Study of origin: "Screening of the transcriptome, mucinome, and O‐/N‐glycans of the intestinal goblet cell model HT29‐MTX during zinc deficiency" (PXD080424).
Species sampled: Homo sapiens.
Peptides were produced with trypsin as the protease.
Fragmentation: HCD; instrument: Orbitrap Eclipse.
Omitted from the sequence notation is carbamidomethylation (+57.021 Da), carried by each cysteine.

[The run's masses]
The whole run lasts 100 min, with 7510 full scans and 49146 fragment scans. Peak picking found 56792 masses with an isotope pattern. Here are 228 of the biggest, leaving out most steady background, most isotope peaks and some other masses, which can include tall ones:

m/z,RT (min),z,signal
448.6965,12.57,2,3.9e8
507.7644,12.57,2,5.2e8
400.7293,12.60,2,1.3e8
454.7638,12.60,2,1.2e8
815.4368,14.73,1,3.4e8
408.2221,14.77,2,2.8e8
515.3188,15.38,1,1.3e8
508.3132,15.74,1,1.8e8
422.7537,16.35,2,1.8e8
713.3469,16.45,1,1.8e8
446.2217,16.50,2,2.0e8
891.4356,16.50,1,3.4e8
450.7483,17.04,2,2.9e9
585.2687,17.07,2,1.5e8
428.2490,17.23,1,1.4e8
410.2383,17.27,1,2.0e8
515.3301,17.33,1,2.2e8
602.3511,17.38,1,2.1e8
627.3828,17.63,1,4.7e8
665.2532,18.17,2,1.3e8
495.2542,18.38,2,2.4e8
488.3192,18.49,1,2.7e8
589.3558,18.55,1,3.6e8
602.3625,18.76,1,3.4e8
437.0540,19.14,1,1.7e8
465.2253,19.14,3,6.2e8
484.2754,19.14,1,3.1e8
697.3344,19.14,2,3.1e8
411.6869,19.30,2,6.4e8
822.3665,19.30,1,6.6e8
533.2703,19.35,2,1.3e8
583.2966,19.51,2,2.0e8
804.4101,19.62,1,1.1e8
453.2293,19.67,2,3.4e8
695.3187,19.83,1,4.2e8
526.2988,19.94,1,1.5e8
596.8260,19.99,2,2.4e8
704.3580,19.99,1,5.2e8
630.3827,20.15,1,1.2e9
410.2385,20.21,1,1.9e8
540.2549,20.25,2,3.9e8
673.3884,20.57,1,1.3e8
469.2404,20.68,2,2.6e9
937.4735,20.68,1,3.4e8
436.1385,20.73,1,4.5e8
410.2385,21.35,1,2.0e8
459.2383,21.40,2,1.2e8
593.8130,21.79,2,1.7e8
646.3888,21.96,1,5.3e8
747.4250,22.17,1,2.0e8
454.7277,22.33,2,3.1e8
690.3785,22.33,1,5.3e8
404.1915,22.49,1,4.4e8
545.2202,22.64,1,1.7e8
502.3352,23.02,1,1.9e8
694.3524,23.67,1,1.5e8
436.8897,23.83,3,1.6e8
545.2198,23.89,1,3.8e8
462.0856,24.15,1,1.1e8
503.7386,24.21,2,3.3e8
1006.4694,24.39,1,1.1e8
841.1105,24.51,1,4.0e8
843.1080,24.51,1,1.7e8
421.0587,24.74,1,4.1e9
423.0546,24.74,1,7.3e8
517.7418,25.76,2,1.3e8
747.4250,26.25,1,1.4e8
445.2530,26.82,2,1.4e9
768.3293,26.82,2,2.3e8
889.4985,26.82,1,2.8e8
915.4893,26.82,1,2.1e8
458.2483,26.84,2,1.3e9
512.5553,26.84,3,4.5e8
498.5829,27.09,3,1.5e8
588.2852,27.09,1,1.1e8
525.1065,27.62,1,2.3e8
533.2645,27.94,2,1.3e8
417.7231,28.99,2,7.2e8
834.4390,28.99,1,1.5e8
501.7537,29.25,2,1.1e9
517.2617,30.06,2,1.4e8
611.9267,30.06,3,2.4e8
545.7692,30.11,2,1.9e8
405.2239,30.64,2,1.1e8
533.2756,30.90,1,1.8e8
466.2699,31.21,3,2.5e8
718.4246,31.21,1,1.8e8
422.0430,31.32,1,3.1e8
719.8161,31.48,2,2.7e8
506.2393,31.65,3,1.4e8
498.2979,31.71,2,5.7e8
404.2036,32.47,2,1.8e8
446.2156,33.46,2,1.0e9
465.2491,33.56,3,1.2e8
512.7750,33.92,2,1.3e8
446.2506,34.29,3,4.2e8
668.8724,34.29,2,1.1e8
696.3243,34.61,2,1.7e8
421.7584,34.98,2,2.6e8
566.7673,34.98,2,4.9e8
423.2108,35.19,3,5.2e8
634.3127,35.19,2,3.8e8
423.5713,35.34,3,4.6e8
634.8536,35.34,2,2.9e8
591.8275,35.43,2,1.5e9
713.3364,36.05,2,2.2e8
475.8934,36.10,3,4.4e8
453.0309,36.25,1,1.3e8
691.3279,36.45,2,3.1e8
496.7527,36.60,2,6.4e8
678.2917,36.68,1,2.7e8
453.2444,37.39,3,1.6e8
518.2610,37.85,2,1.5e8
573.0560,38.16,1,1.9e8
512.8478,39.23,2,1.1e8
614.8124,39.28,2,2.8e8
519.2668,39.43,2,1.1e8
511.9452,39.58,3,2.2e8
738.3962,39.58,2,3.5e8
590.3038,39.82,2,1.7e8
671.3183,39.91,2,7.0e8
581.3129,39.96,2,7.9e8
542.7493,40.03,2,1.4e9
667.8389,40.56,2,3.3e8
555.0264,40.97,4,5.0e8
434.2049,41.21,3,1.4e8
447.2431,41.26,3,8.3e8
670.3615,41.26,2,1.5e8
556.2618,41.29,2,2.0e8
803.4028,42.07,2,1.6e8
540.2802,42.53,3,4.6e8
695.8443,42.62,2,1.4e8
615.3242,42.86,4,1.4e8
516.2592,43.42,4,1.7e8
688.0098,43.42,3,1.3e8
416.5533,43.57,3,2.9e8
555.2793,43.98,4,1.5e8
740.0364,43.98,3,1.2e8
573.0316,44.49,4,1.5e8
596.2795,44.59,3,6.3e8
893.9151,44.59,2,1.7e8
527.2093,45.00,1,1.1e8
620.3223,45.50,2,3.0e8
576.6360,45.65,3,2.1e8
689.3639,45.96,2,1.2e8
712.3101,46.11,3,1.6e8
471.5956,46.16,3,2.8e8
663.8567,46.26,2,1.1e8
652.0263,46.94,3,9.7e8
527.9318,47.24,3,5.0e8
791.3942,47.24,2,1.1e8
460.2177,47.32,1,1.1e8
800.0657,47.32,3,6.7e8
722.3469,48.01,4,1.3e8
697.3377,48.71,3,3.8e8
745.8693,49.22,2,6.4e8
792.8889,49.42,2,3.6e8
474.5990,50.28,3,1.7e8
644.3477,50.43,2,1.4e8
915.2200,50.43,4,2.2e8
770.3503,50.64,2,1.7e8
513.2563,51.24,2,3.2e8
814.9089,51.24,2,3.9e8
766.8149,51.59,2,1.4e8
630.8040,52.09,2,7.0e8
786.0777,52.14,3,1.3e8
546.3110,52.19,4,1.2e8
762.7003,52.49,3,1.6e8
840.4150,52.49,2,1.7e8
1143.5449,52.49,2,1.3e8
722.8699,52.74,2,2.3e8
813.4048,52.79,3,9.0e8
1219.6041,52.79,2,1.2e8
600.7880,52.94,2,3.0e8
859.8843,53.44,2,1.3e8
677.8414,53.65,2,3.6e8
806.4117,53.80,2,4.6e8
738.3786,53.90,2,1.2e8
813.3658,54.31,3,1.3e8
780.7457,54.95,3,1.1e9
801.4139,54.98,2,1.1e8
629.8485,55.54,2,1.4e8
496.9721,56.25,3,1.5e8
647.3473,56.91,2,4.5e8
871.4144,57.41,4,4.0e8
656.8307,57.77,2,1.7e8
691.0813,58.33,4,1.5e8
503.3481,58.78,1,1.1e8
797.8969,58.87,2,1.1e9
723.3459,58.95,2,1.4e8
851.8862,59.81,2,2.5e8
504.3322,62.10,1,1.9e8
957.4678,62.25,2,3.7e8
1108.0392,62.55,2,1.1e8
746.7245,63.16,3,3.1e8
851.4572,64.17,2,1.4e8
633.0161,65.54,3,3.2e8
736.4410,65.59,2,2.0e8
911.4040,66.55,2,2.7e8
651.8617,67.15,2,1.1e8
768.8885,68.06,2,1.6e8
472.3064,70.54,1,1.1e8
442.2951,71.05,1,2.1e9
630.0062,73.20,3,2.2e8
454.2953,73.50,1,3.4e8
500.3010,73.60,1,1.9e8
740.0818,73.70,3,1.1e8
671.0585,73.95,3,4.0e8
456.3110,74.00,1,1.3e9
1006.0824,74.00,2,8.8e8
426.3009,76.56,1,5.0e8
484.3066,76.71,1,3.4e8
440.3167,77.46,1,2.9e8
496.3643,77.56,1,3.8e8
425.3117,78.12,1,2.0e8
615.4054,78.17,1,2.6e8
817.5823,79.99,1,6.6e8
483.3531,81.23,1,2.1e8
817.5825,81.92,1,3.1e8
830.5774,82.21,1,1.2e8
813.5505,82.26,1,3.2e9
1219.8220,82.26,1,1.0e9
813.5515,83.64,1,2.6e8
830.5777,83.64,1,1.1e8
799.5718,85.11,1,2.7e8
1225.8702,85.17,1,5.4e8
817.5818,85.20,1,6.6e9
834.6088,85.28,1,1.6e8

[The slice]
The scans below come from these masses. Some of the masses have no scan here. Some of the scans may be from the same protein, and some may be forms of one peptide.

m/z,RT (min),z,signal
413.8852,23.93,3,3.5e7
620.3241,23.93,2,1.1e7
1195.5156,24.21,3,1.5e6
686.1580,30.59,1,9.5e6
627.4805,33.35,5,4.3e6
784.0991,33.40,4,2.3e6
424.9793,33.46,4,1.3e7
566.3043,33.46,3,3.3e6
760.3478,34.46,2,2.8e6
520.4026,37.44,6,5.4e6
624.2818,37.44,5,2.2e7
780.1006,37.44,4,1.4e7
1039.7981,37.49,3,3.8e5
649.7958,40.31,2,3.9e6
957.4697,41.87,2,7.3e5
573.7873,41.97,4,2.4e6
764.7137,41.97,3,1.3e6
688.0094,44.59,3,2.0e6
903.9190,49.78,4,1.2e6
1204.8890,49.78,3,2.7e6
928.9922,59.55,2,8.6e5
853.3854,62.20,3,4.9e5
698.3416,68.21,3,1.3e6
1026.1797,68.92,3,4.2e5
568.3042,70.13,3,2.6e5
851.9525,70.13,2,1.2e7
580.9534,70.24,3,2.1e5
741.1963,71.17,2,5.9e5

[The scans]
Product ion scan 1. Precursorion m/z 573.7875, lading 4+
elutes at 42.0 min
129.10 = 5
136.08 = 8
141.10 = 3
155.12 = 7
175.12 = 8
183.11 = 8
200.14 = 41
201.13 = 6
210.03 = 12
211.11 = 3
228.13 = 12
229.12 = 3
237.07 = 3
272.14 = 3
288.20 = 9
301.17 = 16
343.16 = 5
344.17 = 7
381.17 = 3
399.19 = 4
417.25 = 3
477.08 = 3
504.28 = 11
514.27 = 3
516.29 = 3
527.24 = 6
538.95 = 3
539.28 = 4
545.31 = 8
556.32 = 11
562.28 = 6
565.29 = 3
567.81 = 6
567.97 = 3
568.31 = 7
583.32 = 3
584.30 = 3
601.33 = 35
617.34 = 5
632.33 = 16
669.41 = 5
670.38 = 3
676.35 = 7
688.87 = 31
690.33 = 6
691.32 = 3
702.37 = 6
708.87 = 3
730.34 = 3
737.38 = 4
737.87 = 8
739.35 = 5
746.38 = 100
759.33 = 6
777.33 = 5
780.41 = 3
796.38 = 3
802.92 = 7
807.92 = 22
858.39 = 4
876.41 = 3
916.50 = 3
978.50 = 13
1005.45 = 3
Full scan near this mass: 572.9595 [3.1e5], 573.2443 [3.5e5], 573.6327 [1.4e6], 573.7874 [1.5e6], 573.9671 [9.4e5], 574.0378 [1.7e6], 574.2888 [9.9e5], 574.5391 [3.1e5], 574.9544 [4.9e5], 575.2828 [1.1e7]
Peak labels: y1+ +R 175.12 | y2+ +L 288.20 | y3+ +E 417.25 | y4+ +S 504.28 | y5+ +P 601.33 | y5++ 301.17 | y6+ +T 702.37 | y8+ +TL 916.50 | y13++ 708.87 | b4+ 527.24 | b6+ +YS 777.33 | b7+ +V 876.41 | b8+ +E 1005.45 | b13++ 739.35 | y5-H2O+ 583.32 | y5-NH3+ 584.30 | y9-H2O++ 514.27 | b3-H2O+ 381.17 | b6-H2O+ 759.33 | b7-H2O+ 858.39 | b13-H2O++ 730.34 | imm(Y) 136.08
Top candidate: NFHQYSVEGGKETLTPSELR
Posterior probability: 99%
From: Protein S100-A14 (S100A14, Q9HCY8)
Probably mixed in: NLDIERPTYTNLNR (3+, m/z 573.63): b2+ 228.13 | b3+ 343.16 | y4+ 516.29 | y5+ 617.34 | y6+ 780.41 | y8+ 978.50

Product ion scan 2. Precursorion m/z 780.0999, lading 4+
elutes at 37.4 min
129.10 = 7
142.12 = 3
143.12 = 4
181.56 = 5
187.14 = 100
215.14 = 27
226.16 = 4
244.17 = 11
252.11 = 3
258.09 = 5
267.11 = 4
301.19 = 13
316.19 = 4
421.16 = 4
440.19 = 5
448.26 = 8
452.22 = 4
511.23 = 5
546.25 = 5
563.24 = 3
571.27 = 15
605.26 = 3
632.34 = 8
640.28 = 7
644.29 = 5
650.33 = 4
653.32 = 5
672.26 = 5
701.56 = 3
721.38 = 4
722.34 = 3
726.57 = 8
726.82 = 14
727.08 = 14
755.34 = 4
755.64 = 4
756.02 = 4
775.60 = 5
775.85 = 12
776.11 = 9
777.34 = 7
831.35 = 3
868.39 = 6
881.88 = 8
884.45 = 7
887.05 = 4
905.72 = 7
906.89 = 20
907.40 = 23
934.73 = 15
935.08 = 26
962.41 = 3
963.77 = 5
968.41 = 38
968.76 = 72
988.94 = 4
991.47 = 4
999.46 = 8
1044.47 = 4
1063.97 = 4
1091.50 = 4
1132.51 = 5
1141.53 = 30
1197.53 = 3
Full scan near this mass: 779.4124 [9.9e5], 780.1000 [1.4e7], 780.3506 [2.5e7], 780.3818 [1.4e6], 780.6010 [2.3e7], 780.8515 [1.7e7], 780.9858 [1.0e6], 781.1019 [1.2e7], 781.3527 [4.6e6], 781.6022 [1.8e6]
Peak labels: y2+ +PK 244.17 | y3+ +G 301.19 | y4+ +F 448.26 | y6+ +AM 650.33 | y7+ +A 721.38 | y8+ +Y 884.45 | y9+ +C 1044.47 | y10+ +P 1141.53 | y10++ 571.27 | y15++ 906.89 | y17++ +GK 999.46 | y18++ +E 1063.97 | y19++ +H 1132.51 | y19+++ 755.34 | y24+++ 905.72 | y25+++ +S 934.73 | y26+++ +T 968.41 | y26++++ 726.57 | b2+ +TL 215.14 | b3+ +T 316.19 | b10+ 991.47 | b13++ +EGK 653.32 | b18++ 988.94 | y1-H2O+ 129.10 | y2-H2O+ 226.16 | y16-NH3++ 962.41 | a2+ 187.14 | parent-H2O++++ 775.60 | parent-NH3++++ 775.85 | internal-NH 252.11 | internal-PC 258.09 | internal-EH 267.11 | internal-PYC 421.16 | internal-PCYAA 563.24 | internal-PYCNH 672.26 | y26++++ 13C 726.82 | y26++++ 13C2 727.08 | parent-NH3++++ 13C 776.11
Top candidate: TLTSGGHAEHEGKPYCNHPCYAAMFGPK
Posterior probability: 99%
From: Cysteine-rich protein 1 (CRIP1, P50238)

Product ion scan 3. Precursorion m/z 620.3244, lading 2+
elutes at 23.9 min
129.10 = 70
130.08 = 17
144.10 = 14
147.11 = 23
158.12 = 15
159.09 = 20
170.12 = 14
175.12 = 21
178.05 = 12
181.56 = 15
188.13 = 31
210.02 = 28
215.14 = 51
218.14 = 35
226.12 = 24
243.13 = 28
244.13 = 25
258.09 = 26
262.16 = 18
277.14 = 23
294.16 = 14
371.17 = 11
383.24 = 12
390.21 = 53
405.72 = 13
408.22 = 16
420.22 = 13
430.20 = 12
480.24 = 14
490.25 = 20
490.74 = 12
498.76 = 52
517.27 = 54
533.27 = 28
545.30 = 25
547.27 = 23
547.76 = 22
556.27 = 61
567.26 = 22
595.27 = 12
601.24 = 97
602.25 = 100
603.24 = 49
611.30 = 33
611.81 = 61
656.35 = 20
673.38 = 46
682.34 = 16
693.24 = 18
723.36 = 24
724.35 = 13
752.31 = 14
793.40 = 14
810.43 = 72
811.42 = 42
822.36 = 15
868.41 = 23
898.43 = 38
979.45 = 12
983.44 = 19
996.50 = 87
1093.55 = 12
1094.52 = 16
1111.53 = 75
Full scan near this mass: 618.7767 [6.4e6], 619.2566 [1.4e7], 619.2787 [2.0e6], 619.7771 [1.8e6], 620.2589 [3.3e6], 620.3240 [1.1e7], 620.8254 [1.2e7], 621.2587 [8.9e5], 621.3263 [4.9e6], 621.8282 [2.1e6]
Peak labels: y1+ +K 147.11 | y3+ +CL 420.22 | y4+ +P 517.27 | y5+ +R 673.38 | y6+ +H 810.43 | y6++ 405.72 | y7+ +W 996.50 | y7++ 498.76 | y8+ +D 1111.53 | y8++ 556.27 | b2+ +KD 244.13 | b3+ +W 430.20 | b4+ +H 567.26 | b5+ +R 723.36 | b7++ +PC 490.74 | b8+ +L 1093.55 | b8++ 547.27 | y1-H2O+ 129.10 | y1-NH3+ 130.08 | y5-NH3+ 656.35 | y6-NH3+ 793.40 | y7-NH3++ 490.25 | y8-NH3+ 1094.52 | y8-NH3++ 547.76 | b2-H2O+ 226.12 | parent-H2O++ 611.30 | parent-NH3++ 611.81 | internal-PC 258.09 | internal-HR 294.16 | internal-PCL 371.17 | internal-WHR 480.24 | internal-DWHR 595.27 | imm(W) 159.09
Top candidate: KDWHRPCLK
Posterior probability: 99%
From: Cysteine-rich protein 1 (CRIP1, P50238)

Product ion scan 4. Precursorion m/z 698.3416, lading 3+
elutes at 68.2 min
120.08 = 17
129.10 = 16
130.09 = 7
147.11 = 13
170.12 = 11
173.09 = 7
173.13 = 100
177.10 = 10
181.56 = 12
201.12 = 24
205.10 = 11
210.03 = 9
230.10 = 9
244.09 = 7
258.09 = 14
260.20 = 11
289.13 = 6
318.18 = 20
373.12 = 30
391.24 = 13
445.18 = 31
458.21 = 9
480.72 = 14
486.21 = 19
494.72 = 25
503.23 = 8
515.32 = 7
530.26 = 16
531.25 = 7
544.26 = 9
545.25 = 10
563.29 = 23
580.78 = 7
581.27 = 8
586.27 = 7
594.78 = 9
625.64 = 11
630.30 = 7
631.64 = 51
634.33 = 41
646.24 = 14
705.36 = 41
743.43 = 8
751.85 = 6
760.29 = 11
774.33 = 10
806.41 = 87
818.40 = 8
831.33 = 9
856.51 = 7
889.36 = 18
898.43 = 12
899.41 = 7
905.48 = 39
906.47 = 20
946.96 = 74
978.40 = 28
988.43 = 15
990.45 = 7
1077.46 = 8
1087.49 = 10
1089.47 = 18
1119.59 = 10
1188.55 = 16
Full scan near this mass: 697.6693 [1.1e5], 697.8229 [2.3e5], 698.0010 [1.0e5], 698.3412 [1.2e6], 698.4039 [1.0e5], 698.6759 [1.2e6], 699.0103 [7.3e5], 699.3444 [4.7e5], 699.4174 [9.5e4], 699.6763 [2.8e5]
Peak labels: y1+ +K 147.11 | y2+ +L 260.20 | y3+ +M 391.24 | y5+ +GD 563.29 | y6+ +A 634.33 | y7+ +A 705.36 | y8+ +T 806.41 | y9+ +V 905.48 | y11+ +DV 1119.59 | y16++ 898.43 | y17++ +P 946.96 | y17+++ 631.64 | b2+ +SL 201.12 | b4+ +PC 458.21 | b9+ 1089.47 | b9++ 545.25 | b10+ +V 1188.55 | b10++ 594.78 | y1-H2O+ 129.10 | y1-NH3+ 130.09 | b10-NH3++ 586.27 | a2+ 173.13 | internal-TA 173.09 | internal-PC-CO 230.10 | internal-AGD 244.09 | internal-PC 258.09 | internal-CK 289.13 | internal-PCD 373.12 | internal-LPCD 486.21 | internal-CKDV 503.23 | internal-PCDICK 774.33
Top candidate: SLPCDICKDVVTAAGDMLK
Posterior probability: 99%
From: Prosaposin (PSAP, P07602)

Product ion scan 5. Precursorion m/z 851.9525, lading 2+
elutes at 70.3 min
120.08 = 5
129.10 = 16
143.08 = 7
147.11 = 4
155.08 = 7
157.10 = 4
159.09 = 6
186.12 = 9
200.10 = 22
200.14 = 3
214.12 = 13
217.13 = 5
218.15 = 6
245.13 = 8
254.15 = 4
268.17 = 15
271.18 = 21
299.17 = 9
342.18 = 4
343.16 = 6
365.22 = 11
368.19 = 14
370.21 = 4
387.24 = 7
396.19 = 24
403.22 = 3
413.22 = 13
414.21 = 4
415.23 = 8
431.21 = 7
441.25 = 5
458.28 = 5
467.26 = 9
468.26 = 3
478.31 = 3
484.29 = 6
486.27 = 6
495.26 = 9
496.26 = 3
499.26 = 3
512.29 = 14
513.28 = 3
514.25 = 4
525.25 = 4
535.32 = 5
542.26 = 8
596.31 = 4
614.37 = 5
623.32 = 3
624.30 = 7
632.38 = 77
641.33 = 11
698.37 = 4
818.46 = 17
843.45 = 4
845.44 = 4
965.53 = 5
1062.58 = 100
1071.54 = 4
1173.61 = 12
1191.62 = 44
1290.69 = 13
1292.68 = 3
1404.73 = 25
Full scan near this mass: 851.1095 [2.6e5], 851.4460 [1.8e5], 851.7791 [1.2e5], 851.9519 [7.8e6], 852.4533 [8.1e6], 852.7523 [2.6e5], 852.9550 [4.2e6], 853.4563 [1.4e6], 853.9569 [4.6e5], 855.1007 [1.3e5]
Peak labels: y1+ +K 147.11 | y2+ +A 218.15 | y3+ +F 365.22 | y4+ +L 478.31 | y5+ +G 535.32 | y6+ +P 632.38 | y7+ +W 818.46 | y8+ +F 965.53 | y9+ +P 1062.58 | y10+ +E 1191.62 | y10++ 596.31 | y11+ +V 1290.69 | y12+ +N 1404.73 | b2+ +AA 143.08 | b3+ +G 200.10 | b4+ +V 299.17 | b5+ +N 413.22 | b6+ +V 512.29 | b7+ +E 641.33 | b10+ +PFW 1071.54 | y1-H2O+ 129.10 | y2-H2O+ 200.14 | y10-H2O+ 1173.61 | b5-NH3+ 396.19 | b6-NH3+ 495.26 | b7-H2O+ 623.32 | b7-NH3+ 624.30 | a4+ 271.18 | parent-NH3++ 843.45 | internal-PG 155.08 | internal-GV 157.10 | internal-VN-CO 186.12 | internal-VN 214.12 | internal-PF-CO 217.13 | internal-PF 245.13 | internal-PGL 268.17 | internal-NVE 343.16 | internal-GVNV 370.21 | internal-PGLF 415.23 | internal-PFW 431.21 | internal-PGLFA 486.27 | internal-PFWPGL 698.37 | imm(F) 120.08 | imm(W) 159.09
Top candidate: AAGVNVEPFWPGLFAK
Posterior probability: 99%
From: Large ribosomal subunit protein P1 (RPLP1, P05386)

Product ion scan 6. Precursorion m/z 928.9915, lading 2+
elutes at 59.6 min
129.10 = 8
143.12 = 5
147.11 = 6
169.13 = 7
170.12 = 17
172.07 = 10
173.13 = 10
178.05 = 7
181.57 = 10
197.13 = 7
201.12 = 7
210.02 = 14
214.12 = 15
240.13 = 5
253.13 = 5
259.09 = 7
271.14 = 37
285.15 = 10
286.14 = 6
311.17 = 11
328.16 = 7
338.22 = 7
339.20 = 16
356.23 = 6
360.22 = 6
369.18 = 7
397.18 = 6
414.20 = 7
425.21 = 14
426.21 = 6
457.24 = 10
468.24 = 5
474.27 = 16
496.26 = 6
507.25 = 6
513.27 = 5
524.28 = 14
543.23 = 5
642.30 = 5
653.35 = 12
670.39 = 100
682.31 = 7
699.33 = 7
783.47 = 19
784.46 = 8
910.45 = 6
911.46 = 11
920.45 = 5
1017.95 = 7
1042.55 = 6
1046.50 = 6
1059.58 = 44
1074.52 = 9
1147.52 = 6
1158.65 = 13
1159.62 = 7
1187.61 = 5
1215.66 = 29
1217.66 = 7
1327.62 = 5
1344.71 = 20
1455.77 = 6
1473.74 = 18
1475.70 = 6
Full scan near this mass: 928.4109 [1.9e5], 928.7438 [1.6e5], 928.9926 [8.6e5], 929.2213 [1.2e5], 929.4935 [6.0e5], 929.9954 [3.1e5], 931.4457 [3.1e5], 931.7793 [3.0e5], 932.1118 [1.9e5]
Peak labels: y1+ +K 147.11 | y3+ +NV 360.22 | y4+ +N 474.27 | y6+ +PV 670.39 | y7+ +L 783.47 | y9+ +EF 1059.58 | y10+ +V 1158.65 | y11+ +G 1215.66 | y12+ +E 1344.71 | y13+ +E 1473.74 | b2+ +VN 214.12 | b3+ +G 271.14 | b5+ +LE 513.27 | b6+ +E 642.30 | b7+ +G 699.33 | b10+ +VEF 1074.52 | b11+ +L 1187.61 | y1-H2O+ 129.10 | y4-NH3+ 457.24 | y6-NH3+ 653.35 | y9-NH3+ 1042.55 | y13-H2O+ 1455.77 | b3-H2O+ 253.13 | b7-NH3+ 682.31 | internal-PV-CO 169.13 | internal-NG 172.07 | internal-PV 197.13 | internal-EE 259.09 | internal-NGL 285.15 | internal-PVN 311.17 | internal-VNN 328.16 | internal-PVNN 425.21 | internal-PVNNV 524.28
Top candidate: VNGLEEGVEFLPVNNVK
Posterior probability: 99%
From: Suppressor of tumorigenicity 14 protein (ST14, Q9Y5Y6)

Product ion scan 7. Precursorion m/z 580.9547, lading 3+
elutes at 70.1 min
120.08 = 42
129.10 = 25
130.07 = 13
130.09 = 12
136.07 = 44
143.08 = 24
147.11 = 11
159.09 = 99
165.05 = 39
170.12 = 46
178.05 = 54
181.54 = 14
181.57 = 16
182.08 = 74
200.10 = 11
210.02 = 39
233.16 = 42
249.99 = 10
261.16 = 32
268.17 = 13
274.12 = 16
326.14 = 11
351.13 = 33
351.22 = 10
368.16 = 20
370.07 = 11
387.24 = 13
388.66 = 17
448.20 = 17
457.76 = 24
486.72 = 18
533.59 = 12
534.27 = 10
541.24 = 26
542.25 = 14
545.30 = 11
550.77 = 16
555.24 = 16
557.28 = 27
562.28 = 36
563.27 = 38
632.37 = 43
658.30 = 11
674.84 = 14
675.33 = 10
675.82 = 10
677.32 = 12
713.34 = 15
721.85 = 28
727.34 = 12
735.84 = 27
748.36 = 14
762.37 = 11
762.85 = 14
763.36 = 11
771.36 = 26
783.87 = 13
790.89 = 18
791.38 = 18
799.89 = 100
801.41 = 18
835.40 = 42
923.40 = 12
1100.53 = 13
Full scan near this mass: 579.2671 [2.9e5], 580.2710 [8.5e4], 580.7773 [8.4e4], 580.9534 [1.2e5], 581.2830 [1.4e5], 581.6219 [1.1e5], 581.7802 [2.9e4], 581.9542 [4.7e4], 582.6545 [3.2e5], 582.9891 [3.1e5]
Peak labels: -
Top candidate: no reliable match

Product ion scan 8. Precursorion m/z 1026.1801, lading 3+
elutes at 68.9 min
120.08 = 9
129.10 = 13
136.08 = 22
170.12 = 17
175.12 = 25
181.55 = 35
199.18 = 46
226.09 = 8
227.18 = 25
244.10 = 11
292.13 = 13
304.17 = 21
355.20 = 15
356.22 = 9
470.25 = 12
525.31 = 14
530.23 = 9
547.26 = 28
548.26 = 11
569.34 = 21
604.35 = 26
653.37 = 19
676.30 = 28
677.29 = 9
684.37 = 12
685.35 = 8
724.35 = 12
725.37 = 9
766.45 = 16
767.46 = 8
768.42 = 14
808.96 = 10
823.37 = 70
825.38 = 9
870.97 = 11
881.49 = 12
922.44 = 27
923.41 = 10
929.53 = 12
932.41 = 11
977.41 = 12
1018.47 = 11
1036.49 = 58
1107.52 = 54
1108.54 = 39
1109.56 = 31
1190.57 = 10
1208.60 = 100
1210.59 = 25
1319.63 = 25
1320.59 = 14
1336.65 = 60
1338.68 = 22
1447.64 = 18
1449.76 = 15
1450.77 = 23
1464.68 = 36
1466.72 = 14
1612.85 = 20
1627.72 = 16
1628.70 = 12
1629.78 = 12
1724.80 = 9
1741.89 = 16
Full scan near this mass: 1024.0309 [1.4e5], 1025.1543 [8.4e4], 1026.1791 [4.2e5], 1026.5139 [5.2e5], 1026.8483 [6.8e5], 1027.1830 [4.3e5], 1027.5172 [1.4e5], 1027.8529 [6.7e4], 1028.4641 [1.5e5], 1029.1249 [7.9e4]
Peak labels: y1+ +R 175.12 | y2+ +E 304.17 | y4+ +NE 547.26 | y5+ +E 676.30 | y6+ +F 823.37 | y7+ +V 922.44 | y8+ +N 1036.49 | y9+ +A 1107.52 | y11+ +QT 1336.65 | y12+ +Q 1464.68 | y13+ +Y 1627.72 | b2+ +LI 227.18 | b3+ +E 356.22 | b5+ +NV 569.34 | b6+ +D 684.37 | b10+ 1109.56 | b14+ 1612.85 | b15++ +Q 870.97 | y4-NH3+ 530.23 | y8-H2O+ 1018.47 | y10-H2O+ 1190.57 | y12-NH3+ 1447.64 | a2+ 199.18 | internal-PEK 355.20 | internal-PEKAV 525.31 | internal-PEKAVQ 653.37 | imm(F) 120.08 | imm(Y) 136.08
Top candidate: LIENVDPEKAVQLYQQTANVFENEER
Posterior probability: 99%
From: Gamma-soluble NSF attachment protein (NAPG, Q99747)

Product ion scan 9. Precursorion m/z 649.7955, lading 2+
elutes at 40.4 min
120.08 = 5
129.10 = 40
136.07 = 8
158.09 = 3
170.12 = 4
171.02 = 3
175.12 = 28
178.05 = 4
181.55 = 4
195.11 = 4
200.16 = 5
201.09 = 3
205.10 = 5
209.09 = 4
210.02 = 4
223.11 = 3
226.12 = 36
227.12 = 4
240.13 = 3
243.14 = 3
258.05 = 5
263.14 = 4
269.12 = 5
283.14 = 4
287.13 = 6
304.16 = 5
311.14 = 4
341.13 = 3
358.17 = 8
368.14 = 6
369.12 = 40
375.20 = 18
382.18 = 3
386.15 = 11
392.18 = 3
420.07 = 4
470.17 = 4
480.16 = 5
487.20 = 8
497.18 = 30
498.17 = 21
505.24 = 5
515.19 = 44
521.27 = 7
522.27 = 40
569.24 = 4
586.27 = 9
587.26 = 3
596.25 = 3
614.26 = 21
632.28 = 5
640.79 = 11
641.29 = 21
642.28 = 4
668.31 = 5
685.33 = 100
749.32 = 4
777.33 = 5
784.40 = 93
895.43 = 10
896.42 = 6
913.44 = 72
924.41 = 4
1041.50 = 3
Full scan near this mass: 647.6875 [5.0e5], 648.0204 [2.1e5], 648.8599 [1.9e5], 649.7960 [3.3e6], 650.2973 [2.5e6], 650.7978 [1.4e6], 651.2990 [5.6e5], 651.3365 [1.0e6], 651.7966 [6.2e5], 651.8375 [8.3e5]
Peak labels: y1+ +R 175.12 | y2+ +E 304.16 | y3+ +A 375.20 | y4+ +F 522.27 | y5+ +Y 685.33 | y6+ +V 784.40 | y7+ +E 913.44 | y8++ +K 521.27 | b2+ +CN(-17.03) 258.05 | b3+ +K 386.15 | b4+ +E 515.19 | b5+ +V 614.26 | b6+ +Y 777.33 | y1-NH3+ 158.09 | y2-NH3+ 287.13 | y3-NH3+ 358.17 | y4-NH3+ 505.24 | y5-NH3+ 668.31 | y7-H2O+ 895.43 | y7-NH3+ 896.42 | b3-H2O+ 368.14 | b3-NH3+ 369.12 | b4-H2O+ 497.18 | b4-NH3+ 498.17 | b5-H2O+ 596.25 | a5+ 586.27 | a6+ 749.32 | parent-H2O++ 640.79 | parent-NH3++ 641.29 | internal-AE 201.09 | internal-N(-17.03)K 226.12 | internal-VY 263.14 | internal-YF-CO 283.14 | internal-YF 311.14 | internal-YFA 382.18 | internal-EVY 392.18 | imm(F) 120.08 | imm(Y) 136.07
Top candidate: CN(-17.03)KEVYFAER
Posterior probability: 90%
From: Cysteine-rich protein 1 (CRIP1, P50238)

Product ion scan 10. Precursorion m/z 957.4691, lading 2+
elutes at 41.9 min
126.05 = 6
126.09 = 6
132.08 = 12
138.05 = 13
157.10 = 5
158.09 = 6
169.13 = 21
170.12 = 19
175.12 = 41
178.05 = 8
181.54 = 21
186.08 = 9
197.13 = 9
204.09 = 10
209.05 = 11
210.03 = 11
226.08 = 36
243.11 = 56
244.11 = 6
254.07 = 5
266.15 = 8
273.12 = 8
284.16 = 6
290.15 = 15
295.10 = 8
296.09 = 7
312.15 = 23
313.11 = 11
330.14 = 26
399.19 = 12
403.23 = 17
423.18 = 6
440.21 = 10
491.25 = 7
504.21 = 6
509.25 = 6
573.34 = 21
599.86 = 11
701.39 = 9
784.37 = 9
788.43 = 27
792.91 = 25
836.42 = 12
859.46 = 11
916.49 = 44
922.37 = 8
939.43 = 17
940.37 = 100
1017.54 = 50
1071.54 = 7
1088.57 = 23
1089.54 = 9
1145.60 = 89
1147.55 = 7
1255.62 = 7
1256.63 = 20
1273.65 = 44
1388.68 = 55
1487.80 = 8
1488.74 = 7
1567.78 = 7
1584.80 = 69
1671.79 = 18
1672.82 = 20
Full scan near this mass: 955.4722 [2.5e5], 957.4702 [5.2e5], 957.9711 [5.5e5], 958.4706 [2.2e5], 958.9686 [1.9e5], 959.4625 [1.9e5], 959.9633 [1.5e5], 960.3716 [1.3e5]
Peak labels: y1+ +R 175.12 | y2+ +D 290.15 | y3+ +L 403.23 | y5+ +GL 573.34 | y6+ +Q 701.39 | y7+ +S 788.43 | y8+ +A 859.46 | y9+ +G 916.49 | y10+ +T 1017.54 | y11+ +A 1088.57 | y12+ +G 1145.60 | y13+ +Q 1273.65 | y14+ +D 1388.68 | y16+ +PV 1584.80 | y16++ 792.91 | y17++ +S 836.42 | b2+ +NQ 243.11 | b3+ +S 330.14 | y1-NH3+ 158.09 | y2-NH3+ 273.12 | y11-NH3+ 1071.54 | y13-NH3+ 1256.63 | y16-NH3+ 1567.78 | b2-NH3+ 226.08 | b3-NH3+ 313.11 | internal-PV-CO 169.13 | internal-PV 197.13 | internal-SPV-H2O 266.15 | internal-SPV 284.16 | internal-SPVD 399.19
Top candidate: NQSPVDQGATGASQGLLDR
Posterior probability: 99%
From: Syndecan-1 (SDC1, P18827)

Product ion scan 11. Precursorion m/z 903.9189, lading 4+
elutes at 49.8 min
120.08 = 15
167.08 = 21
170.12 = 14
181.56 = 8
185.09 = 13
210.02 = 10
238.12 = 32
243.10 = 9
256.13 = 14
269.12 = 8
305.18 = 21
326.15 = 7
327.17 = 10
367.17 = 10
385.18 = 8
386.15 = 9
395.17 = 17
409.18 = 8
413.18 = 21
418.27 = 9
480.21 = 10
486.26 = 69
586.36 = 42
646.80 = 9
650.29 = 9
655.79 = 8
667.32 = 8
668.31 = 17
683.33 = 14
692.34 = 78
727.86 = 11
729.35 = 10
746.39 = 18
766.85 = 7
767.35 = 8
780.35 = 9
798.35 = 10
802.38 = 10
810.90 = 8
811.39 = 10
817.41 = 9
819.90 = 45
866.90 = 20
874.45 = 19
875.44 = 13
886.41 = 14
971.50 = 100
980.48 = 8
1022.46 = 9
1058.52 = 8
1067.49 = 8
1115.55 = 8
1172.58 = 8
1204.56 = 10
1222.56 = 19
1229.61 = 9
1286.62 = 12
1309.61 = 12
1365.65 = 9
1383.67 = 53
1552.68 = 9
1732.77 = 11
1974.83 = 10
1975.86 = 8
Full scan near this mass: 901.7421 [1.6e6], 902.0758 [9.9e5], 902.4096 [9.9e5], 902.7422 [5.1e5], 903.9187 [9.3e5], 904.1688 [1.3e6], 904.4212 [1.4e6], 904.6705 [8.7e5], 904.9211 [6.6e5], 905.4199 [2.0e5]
Peak labels: y3+ +GTK 305.18 | y4+ +L 418.27 | y6+ +PA 586.36 | y7+ +C 746.39 | y8+ +A 817.41 | y9+ +G 874.45 | y10+ +P 971.50 | y10++ 486.26 | y11+ +S 1058.52 | y12+ +G 1115.55 | y13+ +G 1172.58 | y14+ +G 1229.61 | y15+ +G 1286.62 | y16+ +P 1383.67 | y16++ 692.34 | y17++ +A 727.86 | y19++ +PS 819.90 | b2+ +(+42.01)-AE 243.10 | b10+ 1022.46 | b12+ +SI 1222.56 | b13+ +S 1309.61 | y7-NH3+ 729.35 | y16-H2O+ 1365.65 | y16-H2O++ 683.33 | y19-H2O++ 810.90 | y19-NH3++ 811.39 | b4-H2O+ 409.18 | b5-H2O+ 480.21 | b8-H2O+ 780.35 | b12-H2O+ 1204.56 | b13-NH3++ 646.80 | b16-H2O+ 1552.68 | internal-PS-H2O 167.08 | internal-PS 185.09 | internal-PSA-H2O 238.12 | internal-PSA 256.13 | internal-PGGG 269.12 | internal-PGGGG 326.15 | internal-PSAA 327.17 | internal-PGGGGS 413.18 | imm(F) 120.08
Top candidate: (+42.01)-AEPSAATQSHSISSSSFGAEPSAPGGGGSPGACPALGTK
Posterior probability: 99%
From: Isoform 3 of Reticulon-3 (RTN3, O95197-3) (or a close relative)

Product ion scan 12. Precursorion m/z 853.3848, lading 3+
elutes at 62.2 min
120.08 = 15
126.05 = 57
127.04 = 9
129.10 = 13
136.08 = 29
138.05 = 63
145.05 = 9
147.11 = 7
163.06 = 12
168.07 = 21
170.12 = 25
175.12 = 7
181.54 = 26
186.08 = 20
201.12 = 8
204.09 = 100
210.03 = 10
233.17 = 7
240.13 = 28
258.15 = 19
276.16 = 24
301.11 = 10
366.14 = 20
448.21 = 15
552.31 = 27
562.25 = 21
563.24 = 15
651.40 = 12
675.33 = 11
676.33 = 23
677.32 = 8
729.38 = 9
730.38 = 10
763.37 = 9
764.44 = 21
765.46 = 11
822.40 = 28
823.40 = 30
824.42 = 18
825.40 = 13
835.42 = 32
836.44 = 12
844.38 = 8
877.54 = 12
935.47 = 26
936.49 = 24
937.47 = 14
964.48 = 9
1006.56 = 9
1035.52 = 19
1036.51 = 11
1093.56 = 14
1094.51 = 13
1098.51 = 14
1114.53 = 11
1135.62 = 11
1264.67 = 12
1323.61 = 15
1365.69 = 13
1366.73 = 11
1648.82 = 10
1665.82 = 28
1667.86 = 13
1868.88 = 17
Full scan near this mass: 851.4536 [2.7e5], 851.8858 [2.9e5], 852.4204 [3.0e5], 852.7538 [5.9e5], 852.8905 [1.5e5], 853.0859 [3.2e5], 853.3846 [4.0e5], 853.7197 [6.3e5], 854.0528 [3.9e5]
Peak labels: y1+ +K 147.11 | y2+ +E 276.16 | y4+ +YL 552.31 | y7+ +ILV 877.54 | y8+ +E 1006.56 | y9+ +E 1135.62 | y10+ +E 1264.67 | b3+ +DNA 301.11 | b10+ 1114.53 | y1-H2O+ 129.10 | y2-H2O+ 258.15 | ox HexNAc fragment 138.05 | ox HexNAc-2H2O 168.07 | ox HexNAc-H2O 186.08 | ox HexNAc 204.09 | ox HexHexNAc 366.14 | Y2++ 1036.51 | Y0+ 1665.82 | Y1+ 1868.88 | imm(Y) 136.08
Top candidate: DN(+892.32)ATEEEILVYLEK
Posterior probability: 90%
From: Prosaposin (PSAP, P07602)

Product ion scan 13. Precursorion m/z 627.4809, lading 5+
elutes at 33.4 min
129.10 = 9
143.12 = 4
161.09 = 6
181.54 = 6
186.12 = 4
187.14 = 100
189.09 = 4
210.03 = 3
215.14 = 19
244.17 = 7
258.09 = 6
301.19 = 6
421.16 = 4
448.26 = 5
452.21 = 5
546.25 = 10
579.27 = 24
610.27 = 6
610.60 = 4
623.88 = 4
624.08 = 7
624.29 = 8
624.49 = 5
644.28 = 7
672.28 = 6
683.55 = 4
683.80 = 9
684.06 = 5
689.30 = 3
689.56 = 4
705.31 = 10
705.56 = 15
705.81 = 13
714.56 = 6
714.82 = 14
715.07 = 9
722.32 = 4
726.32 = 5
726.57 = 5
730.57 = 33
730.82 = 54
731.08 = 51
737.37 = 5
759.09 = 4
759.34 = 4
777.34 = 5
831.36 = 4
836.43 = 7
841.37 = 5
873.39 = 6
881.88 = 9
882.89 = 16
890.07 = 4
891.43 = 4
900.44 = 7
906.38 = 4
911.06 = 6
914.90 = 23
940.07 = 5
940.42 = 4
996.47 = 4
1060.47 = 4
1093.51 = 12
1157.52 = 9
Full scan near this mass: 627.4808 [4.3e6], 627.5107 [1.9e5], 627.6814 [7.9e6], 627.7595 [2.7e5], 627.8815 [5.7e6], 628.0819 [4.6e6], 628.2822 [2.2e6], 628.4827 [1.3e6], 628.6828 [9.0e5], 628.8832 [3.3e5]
Relative to scan 2, the neutral mass is about 16.00 Da heavier. Shared peaks include that scan's b2+, y2+, y3+ and y4+. Moved by the same mass, divided by the ion's charge: that scan's y7+ to 737.37, y8+ to 900.44, y9+ to 1060.47, y10+ to 1157.52, y10++ to 579.27.
Peak labels: y2+ +PK 244.17 | y3+ +G 301.19 | y4+ +F 448.26 | y7+ +AAM(+15.99) 737.37 | y8+ +Y 900.44 | y9+ +C 1060.47 | y10+ +P 1157.52 | y10++ 579.27 | y15++ 914.90 | y15+++ 610.27 | y24+++ 911.06 | y25+++ +S 940.07 | b2+ +TL 215.14 | y1-H2O+ 129.10 | y8-CH4SO+ 836.43 | y15-CH4SO++ 882.89 | y15-NH3++ 906.38 | a2+ 187.14 | parent-H2O^5 623.88 | parent-NH3^5 624.08 | internal-PYC 421.16 | parent-NH3^5 13C 624.29 | parent-NH3^5 13C2 624.49
Top candidate: TLTSGGHAEHEGKPYCNHPCYAAM(+15.99)FGPK
Posterior probability: 90%
From: Cysteine-rich protein 1 (CRIP1, P50238)

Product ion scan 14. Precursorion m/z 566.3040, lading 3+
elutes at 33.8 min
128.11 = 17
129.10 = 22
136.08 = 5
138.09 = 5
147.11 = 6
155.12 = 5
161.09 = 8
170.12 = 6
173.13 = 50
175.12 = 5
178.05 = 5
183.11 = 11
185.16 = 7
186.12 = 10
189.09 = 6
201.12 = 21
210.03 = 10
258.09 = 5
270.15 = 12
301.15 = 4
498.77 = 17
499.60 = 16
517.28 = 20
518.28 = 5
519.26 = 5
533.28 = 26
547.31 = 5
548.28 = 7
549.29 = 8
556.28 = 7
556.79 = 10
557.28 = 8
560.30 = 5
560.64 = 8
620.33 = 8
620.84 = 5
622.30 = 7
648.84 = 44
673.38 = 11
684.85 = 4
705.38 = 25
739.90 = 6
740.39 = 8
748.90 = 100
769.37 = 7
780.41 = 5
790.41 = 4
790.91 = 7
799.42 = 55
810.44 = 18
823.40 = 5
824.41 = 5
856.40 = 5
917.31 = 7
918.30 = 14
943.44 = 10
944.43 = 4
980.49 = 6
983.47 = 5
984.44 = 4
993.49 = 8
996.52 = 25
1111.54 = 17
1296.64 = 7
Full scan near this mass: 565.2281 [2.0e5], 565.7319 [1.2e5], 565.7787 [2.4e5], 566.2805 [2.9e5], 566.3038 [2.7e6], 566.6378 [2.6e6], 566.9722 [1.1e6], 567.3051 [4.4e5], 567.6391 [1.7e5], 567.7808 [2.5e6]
Compared with scan 3, the neutral mass is about 457.26 Da heavier. The peaks in common include scan 3's y1+, y4+, y5+, y6+, y7+, y7++, y8+ and y8++.
Peak labels: y1+ +K 147.11 | y4+ +PCL 517.28 | y5+ +R 673.38 | y6+ +H 810.44 | y7+ +W 996.52 | y7++ 498.77 | y8+ +D 1111.54 | y8++ 556.28 | y9++ +K 620.33 | y10++ +G 648.84 | y11++ +L 705.38 | y12++ +S 748.90 | y12+++ 499.60 | y13++ +T 799.42 | y13+++ 533.28 | b2+ +VT 201.12 | y1-H2O+ 129.10 | y12-H2O++ 739.90 | y12-NH3++ 740.39 | y13-H2O++ 790.41 | y13-NH3++ 790.91 | b2-H2O+ 183.11 | b3-H2O+ 270.15 | a2+ 173.13 | parent-H2O+++ 560.30 | parent-NH3+++ 560.64 | internal-TS-CO 161.09 | internal-GK 186.12 | internal-TS 189.09 | internal-GKD 301.15
Top candidate: VTSLGKDWHRPCLK
Posterior probability: 99%
From: Cysteine-rich protein 1 (CRIP1, P50238)

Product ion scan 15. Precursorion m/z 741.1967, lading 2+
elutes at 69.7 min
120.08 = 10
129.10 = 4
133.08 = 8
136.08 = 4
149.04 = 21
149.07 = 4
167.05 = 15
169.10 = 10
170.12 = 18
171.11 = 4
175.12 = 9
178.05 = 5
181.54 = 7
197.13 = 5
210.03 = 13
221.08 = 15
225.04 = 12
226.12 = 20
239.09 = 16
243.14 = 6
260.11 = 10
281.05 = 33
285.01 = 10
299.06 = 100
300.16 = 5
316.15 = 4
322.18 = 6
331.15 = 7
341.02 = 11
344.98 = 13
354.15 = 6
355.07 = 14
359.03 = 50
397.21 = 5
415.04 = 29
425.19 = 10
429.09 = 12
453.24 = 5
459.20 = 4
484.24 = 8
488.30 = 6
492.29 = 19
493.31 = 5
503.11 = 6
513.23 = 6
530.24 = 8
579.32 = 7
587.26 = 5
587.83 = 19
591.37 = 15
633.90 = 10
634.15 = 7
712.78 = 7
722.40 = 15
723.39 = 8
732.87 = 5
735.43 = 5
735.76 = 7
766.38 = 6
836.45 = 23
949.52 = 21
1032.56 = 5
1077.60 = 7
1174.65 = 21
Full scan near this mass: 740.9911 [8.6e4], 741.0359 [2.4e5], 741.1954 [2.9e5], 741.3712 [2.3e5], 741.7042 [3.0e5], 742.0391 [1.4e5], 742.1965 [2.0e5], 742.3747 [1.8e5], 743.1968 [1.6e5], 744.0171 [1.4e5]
Peak labels: -
Top candidate: no confident match
Seems to contain ions of: MQAQAMLEGSPQLNMVGLFR (3+, m/z 741.04): y1+ 175.12 | b2+ 260.11 | y2+ 322.18 | b3+ 331.15 | y4+ 492.29 | b5+ 530.24 | y6+ 722.40 | y7+ 836.45 | y10+ 1174.65

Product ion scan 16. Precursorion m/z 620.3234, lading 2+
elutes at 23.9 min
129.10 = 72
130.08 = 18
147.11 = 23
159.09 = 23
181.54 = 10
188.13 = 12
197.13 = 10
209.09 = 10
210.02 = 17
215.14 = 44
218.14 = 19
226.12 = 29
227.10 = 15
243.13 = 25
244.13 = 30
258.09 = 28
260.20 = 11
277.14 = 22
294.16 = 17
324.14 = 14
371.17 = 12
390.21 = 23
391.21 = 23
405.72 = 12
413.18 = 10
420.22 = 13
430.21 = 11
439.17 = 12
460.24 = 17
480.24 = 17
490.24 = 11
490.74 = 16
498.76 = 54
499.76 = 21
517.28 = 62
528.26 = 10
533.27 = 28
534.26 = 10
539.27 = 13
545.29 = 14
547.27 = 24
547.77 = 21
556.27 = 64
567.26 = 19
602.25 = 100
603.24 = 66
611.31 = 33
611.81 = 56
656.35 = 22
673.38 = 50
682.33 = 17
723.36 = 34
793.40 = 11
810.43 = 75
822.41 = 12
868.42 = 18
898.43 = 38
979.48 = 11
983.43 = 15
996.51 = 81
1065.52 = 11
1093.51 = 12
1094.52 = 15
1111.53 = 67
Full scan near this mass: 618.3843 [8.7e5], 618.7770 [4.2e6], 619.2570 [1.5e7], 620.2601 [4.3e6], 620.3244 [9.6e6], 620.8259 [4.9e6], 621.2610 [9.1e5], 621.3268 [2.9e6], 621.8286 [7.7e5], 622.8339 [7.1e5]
Same precursor as scan 3 and at about the same time. Recurring here: that scan's y4+, y5+, y6+, y6++, y7+, y7++, y8+ and y8++.
Peak labels: y1+ +K 147.11 | y2+ +L 260.20 | y3+ +C 420.22 | y4+ +P 517.28 | y5+ +R 673.38 | y6+ +H 810.43 | y6++ 405.72 | y7+ +W 996.51 | y7++ 498.76 | y8+ +D 1111.53 | y8++ 556.27 | b2+ +KD 244.13 | b3+ +W 430.21 | b4+ +H 567.26 | b5+ +R 723.36 | b8+ +PCL 1093.51 | b8++ 547.27 | y1-H2O+ 129.10 | y1-NH3+ 130.08 | y5-NH3+ 656.35 | y6-NH3+ 793.40 | y7-NH3+ 979.48 | y7-NH3++ 490.24 | y8-NH3+ 1094.52 | y8-NH3++ 547.77 | b2-H2O+ 226.12 | b2-NH3+ 227.10 | b3-NH3+ 413.18 | a4+ 539.27 | parent-H2O++ 611.31 | parent-NH3++ 611.81 | internal-PC 258.09 | internal-HR 294.16 | internal-WH 324.14 | internal-PCL 371.17 | internal-WHR 480.24 | imm(W) 159.09
Top candidate: KDWHRPCLK
Posterior probability: 99%
From: Cysteine-rich protein 1 (CRIP1, P50238)

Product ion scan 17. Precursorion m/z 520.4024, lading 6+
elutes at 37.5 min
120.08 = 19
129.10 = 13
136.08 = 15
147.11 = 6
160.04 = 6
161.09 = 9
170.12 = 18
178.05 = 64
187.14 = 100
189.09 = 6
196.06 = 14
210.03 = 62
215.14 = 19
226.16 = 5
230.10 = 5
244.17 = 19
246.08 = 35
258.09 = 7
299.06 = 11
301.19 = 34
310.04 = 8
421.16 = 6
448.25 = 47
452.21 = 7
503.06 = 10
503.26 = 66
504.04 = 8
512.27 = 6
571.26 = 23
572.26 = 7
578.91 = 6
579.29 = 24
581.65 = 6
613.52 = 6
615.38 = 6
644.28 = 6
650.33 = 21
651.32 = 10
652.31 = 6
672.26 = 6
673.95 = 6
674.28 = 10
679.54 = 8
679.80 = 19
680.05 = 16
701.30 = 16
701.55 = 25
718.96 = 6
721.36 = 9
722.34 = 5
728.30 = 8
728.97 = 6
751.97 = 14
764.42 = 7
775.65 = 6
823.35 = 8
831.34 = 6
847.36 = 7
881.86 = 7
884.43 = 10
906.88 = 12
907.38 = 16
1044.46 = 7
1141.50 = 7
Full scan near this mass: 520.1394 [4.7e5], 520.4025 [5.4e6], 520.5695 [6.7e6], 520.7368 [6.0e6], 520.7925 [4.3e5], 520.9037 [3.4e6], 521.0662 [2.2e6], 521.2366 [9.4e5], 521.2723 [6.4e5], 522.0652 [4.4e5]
The same neutral mass as scan 2, in a different charge state and at about the same time. Recurring here: that scan's y3+, y4+, y6+, y7+, y8+, y9+, y10++ and y15++.
Peak labels: y1+ +K 147.11 | y2+ +P 244.17 | y3+ +G 301.19 | y4+ +F 448.25 | y5+ +M 579.29 | y6+ +A 650.33 | y7+ +A 721.36 | y8+ +Y 884.43 | y9+ +C 1044.46 | y10+ +P 1141.50 | y10++ 571.26 | y15++ 906.88 | b2+ +TL 215.14 | b22+++ 823.35 | y1-H2O+ 129.10 | a2+ 187.14 | imm(F) 120.08 | imm(Y) 136.08 | y15++ 13C 907.38
Top candidate: TLTSGGHAEHEGKPYCNHPCYAAMFGPK
Posterior probability: 90%
From: Cysteine-rich protein 1 (CRIP1, P50238)

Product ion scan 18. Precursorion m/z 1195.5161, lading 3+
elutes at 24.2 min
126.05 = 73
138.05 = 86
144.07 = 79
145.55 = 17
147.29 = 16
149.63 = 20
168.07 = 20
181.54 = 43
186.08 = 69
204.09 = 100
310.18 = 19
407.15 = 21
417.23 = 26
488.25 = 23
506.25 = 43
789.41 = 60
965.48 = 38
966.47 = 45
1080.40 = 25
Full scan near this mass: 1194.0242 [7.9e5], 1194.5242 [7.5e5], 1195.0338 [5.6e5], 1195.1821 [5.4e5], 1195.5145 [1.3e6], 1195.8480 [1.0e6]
Peak labels: -
Top candidate: no peptide assigned

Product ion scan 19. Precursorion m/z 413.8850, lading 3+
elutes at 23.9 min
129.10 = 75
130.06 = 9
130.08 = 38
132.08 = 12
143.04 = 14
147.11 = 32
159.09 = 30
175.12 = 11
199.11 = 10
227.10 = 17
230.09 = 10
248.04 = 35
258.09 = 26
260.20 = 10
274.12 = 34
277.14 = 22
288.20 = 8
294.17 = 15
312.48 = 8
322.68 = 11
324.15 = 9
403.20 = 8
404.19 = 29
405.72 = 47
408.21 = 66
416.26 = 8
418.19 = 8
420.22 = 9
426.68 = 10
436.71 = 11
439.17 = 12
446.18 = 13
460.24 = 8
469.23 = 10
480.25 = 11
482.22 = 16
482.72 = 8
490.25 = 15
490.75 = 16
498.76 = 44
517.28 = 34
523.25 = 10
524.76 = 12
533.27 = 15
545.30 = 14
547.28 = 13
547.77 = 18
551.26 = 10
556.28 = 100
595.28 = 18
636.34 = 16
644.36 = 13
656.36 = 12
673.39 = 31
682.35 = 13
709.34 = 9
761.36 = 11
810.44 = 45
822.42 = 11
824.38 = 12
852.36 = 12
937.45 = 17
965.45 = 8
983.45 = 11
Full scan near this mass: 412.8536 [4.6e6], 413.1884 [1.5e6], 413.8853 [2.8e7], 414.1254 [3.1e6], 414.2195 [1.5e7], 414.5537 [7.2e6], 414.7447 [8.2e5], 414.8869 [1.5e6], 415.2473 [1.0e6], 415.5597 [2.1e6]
Same neutral mass as scan 16, at another charge and at about the same time. Shared peaks include that scan's y2+, y3+, y4+, y5+, y6+, y6++, y7++ and y8++.
Peak labels: y1+ +K 147.11 | y2+ +L 260.20 | y3+ +C 420.22 | y4+ +P 517.28 | y5+ +R 673.39 | y6+ +H 810.44 | y6++ 405.72 | y7++ +W 498.76 | y8++ +D 556.28 | y1-NH3+ 130.08 | y3-NH3+ 403.20 | y5-NH3+ 656.36 | y7-NH3++ 490.25 | y8-NH3++ 547.77 | b2-NH3+ 227.10 | b7-NH3++ 482.22 | parent-NH3+++ 408.21 | internal-PC-CO 230.09 | internal-PC 258.09 | internal-HR 294.17 | internal-WH 324.15 | internal-DWH 439.17 | internal-WHR 480.25 | internal-DWHR 595.28 | imm(W) 159.09
Top candidate: KDWHRPCLK
Posterior probability: 99%
From: Cysteine-rich protein 1 (CRIP1, P50238)

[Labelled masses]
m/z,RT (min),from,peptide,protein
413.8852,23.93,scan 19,KDWHRPCLK,CRIP1
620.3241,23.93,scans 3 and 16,KDWHRPCLK,CRIP1
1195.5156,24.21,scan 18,unassigned,-
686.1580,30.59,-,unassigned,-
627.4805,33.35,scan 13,TLTSGGHAEHEGKPYCNHPCYAAM(+15.99)FGPK,CRIP1
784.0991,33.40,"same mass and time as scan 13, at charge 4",TLTSGGHAEHEGKPYCNHPCYAAM(+15.99)FGPK,CRIP1
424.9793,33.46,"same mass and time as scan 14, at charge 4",VTSLGKDWHRPCLK,CRIP1
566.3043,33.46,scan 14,VTSLGKDWHRPCLK,CRIP1
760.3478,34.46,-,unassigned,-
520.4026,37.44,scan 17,TLTSGGHAEHEGKPYCNHPCYAAMFGPK,CRIP1
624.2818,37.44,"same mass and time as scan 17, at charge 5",TLTSGGHAEHEGKPYCNHPCYAAMFGPK,CRIP1
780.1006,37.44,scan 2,TLTSGGHAEHEGKPYCNHPCYAAMFGPK,CRIP1
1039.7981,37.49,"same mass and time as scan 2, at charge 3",TLTSGGHAEHEGKPYCNHPCYAAMFGPK,CRIP1
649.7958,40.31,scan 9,CN(-17.03)KEVYFAER,CRIP1
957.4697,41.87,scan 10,NQSPVDQGATGASQGLLDR,SDC1
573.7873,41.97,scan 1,NFHQYSVEGGKETLTPSELR,S100A14
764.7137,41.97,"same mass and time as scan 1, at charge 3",NFHQYSVEGGKETLTPSELR,S100A14
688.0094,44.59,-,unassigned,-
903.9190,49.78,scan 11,(+42.01)-AEPSAATQSHSISSSSFGAEPSAPGGGGSPGACPALGTK,RTN3 (or a close relative)
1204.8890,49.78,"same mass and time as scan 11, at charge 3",(+42.01)-AEPSAATQSHSISSSSFGAEPSAPGGGGSPGACPALGTK,RTN3 (or a close relative)
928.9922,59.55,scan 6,VNGLEEGVEFLPVNNVK,ST14
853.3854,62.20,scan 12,DN(+892.32)ATEEEILVYLEK,PSAP
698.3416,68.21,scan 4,SLPCDICKDVVTAAGDMLK,PSAP
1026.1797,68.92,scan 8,LIENVDPEKAVQLYQQTANVFENEER,NAPG
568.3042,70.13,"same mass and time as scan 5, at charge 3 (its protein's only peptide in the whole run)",AAGVNVEPFWPGLFAK,RPLP1 (rests on one peptide)
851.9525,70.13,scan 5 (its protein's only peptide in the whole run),AAGVNVEPFWPGLFAK,RPLP1 (rests on one peptide)
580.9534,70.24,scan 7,unassigned,-
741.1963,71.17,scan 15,unassigned,-

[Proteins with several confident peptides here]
- Scans 2, 3, 9, 13, 14, 16, 17 and 19: 4 peptides of Cysteine-rich protein 1 (CRIP1, P50238). These scans cover residues 7-30 and 37-64 of its 77 residues.
- Scans 4 and 12: 2 peptides of Prosaposin (PSAP, P07602). These scans cover residues 60-92 of its 524 residues.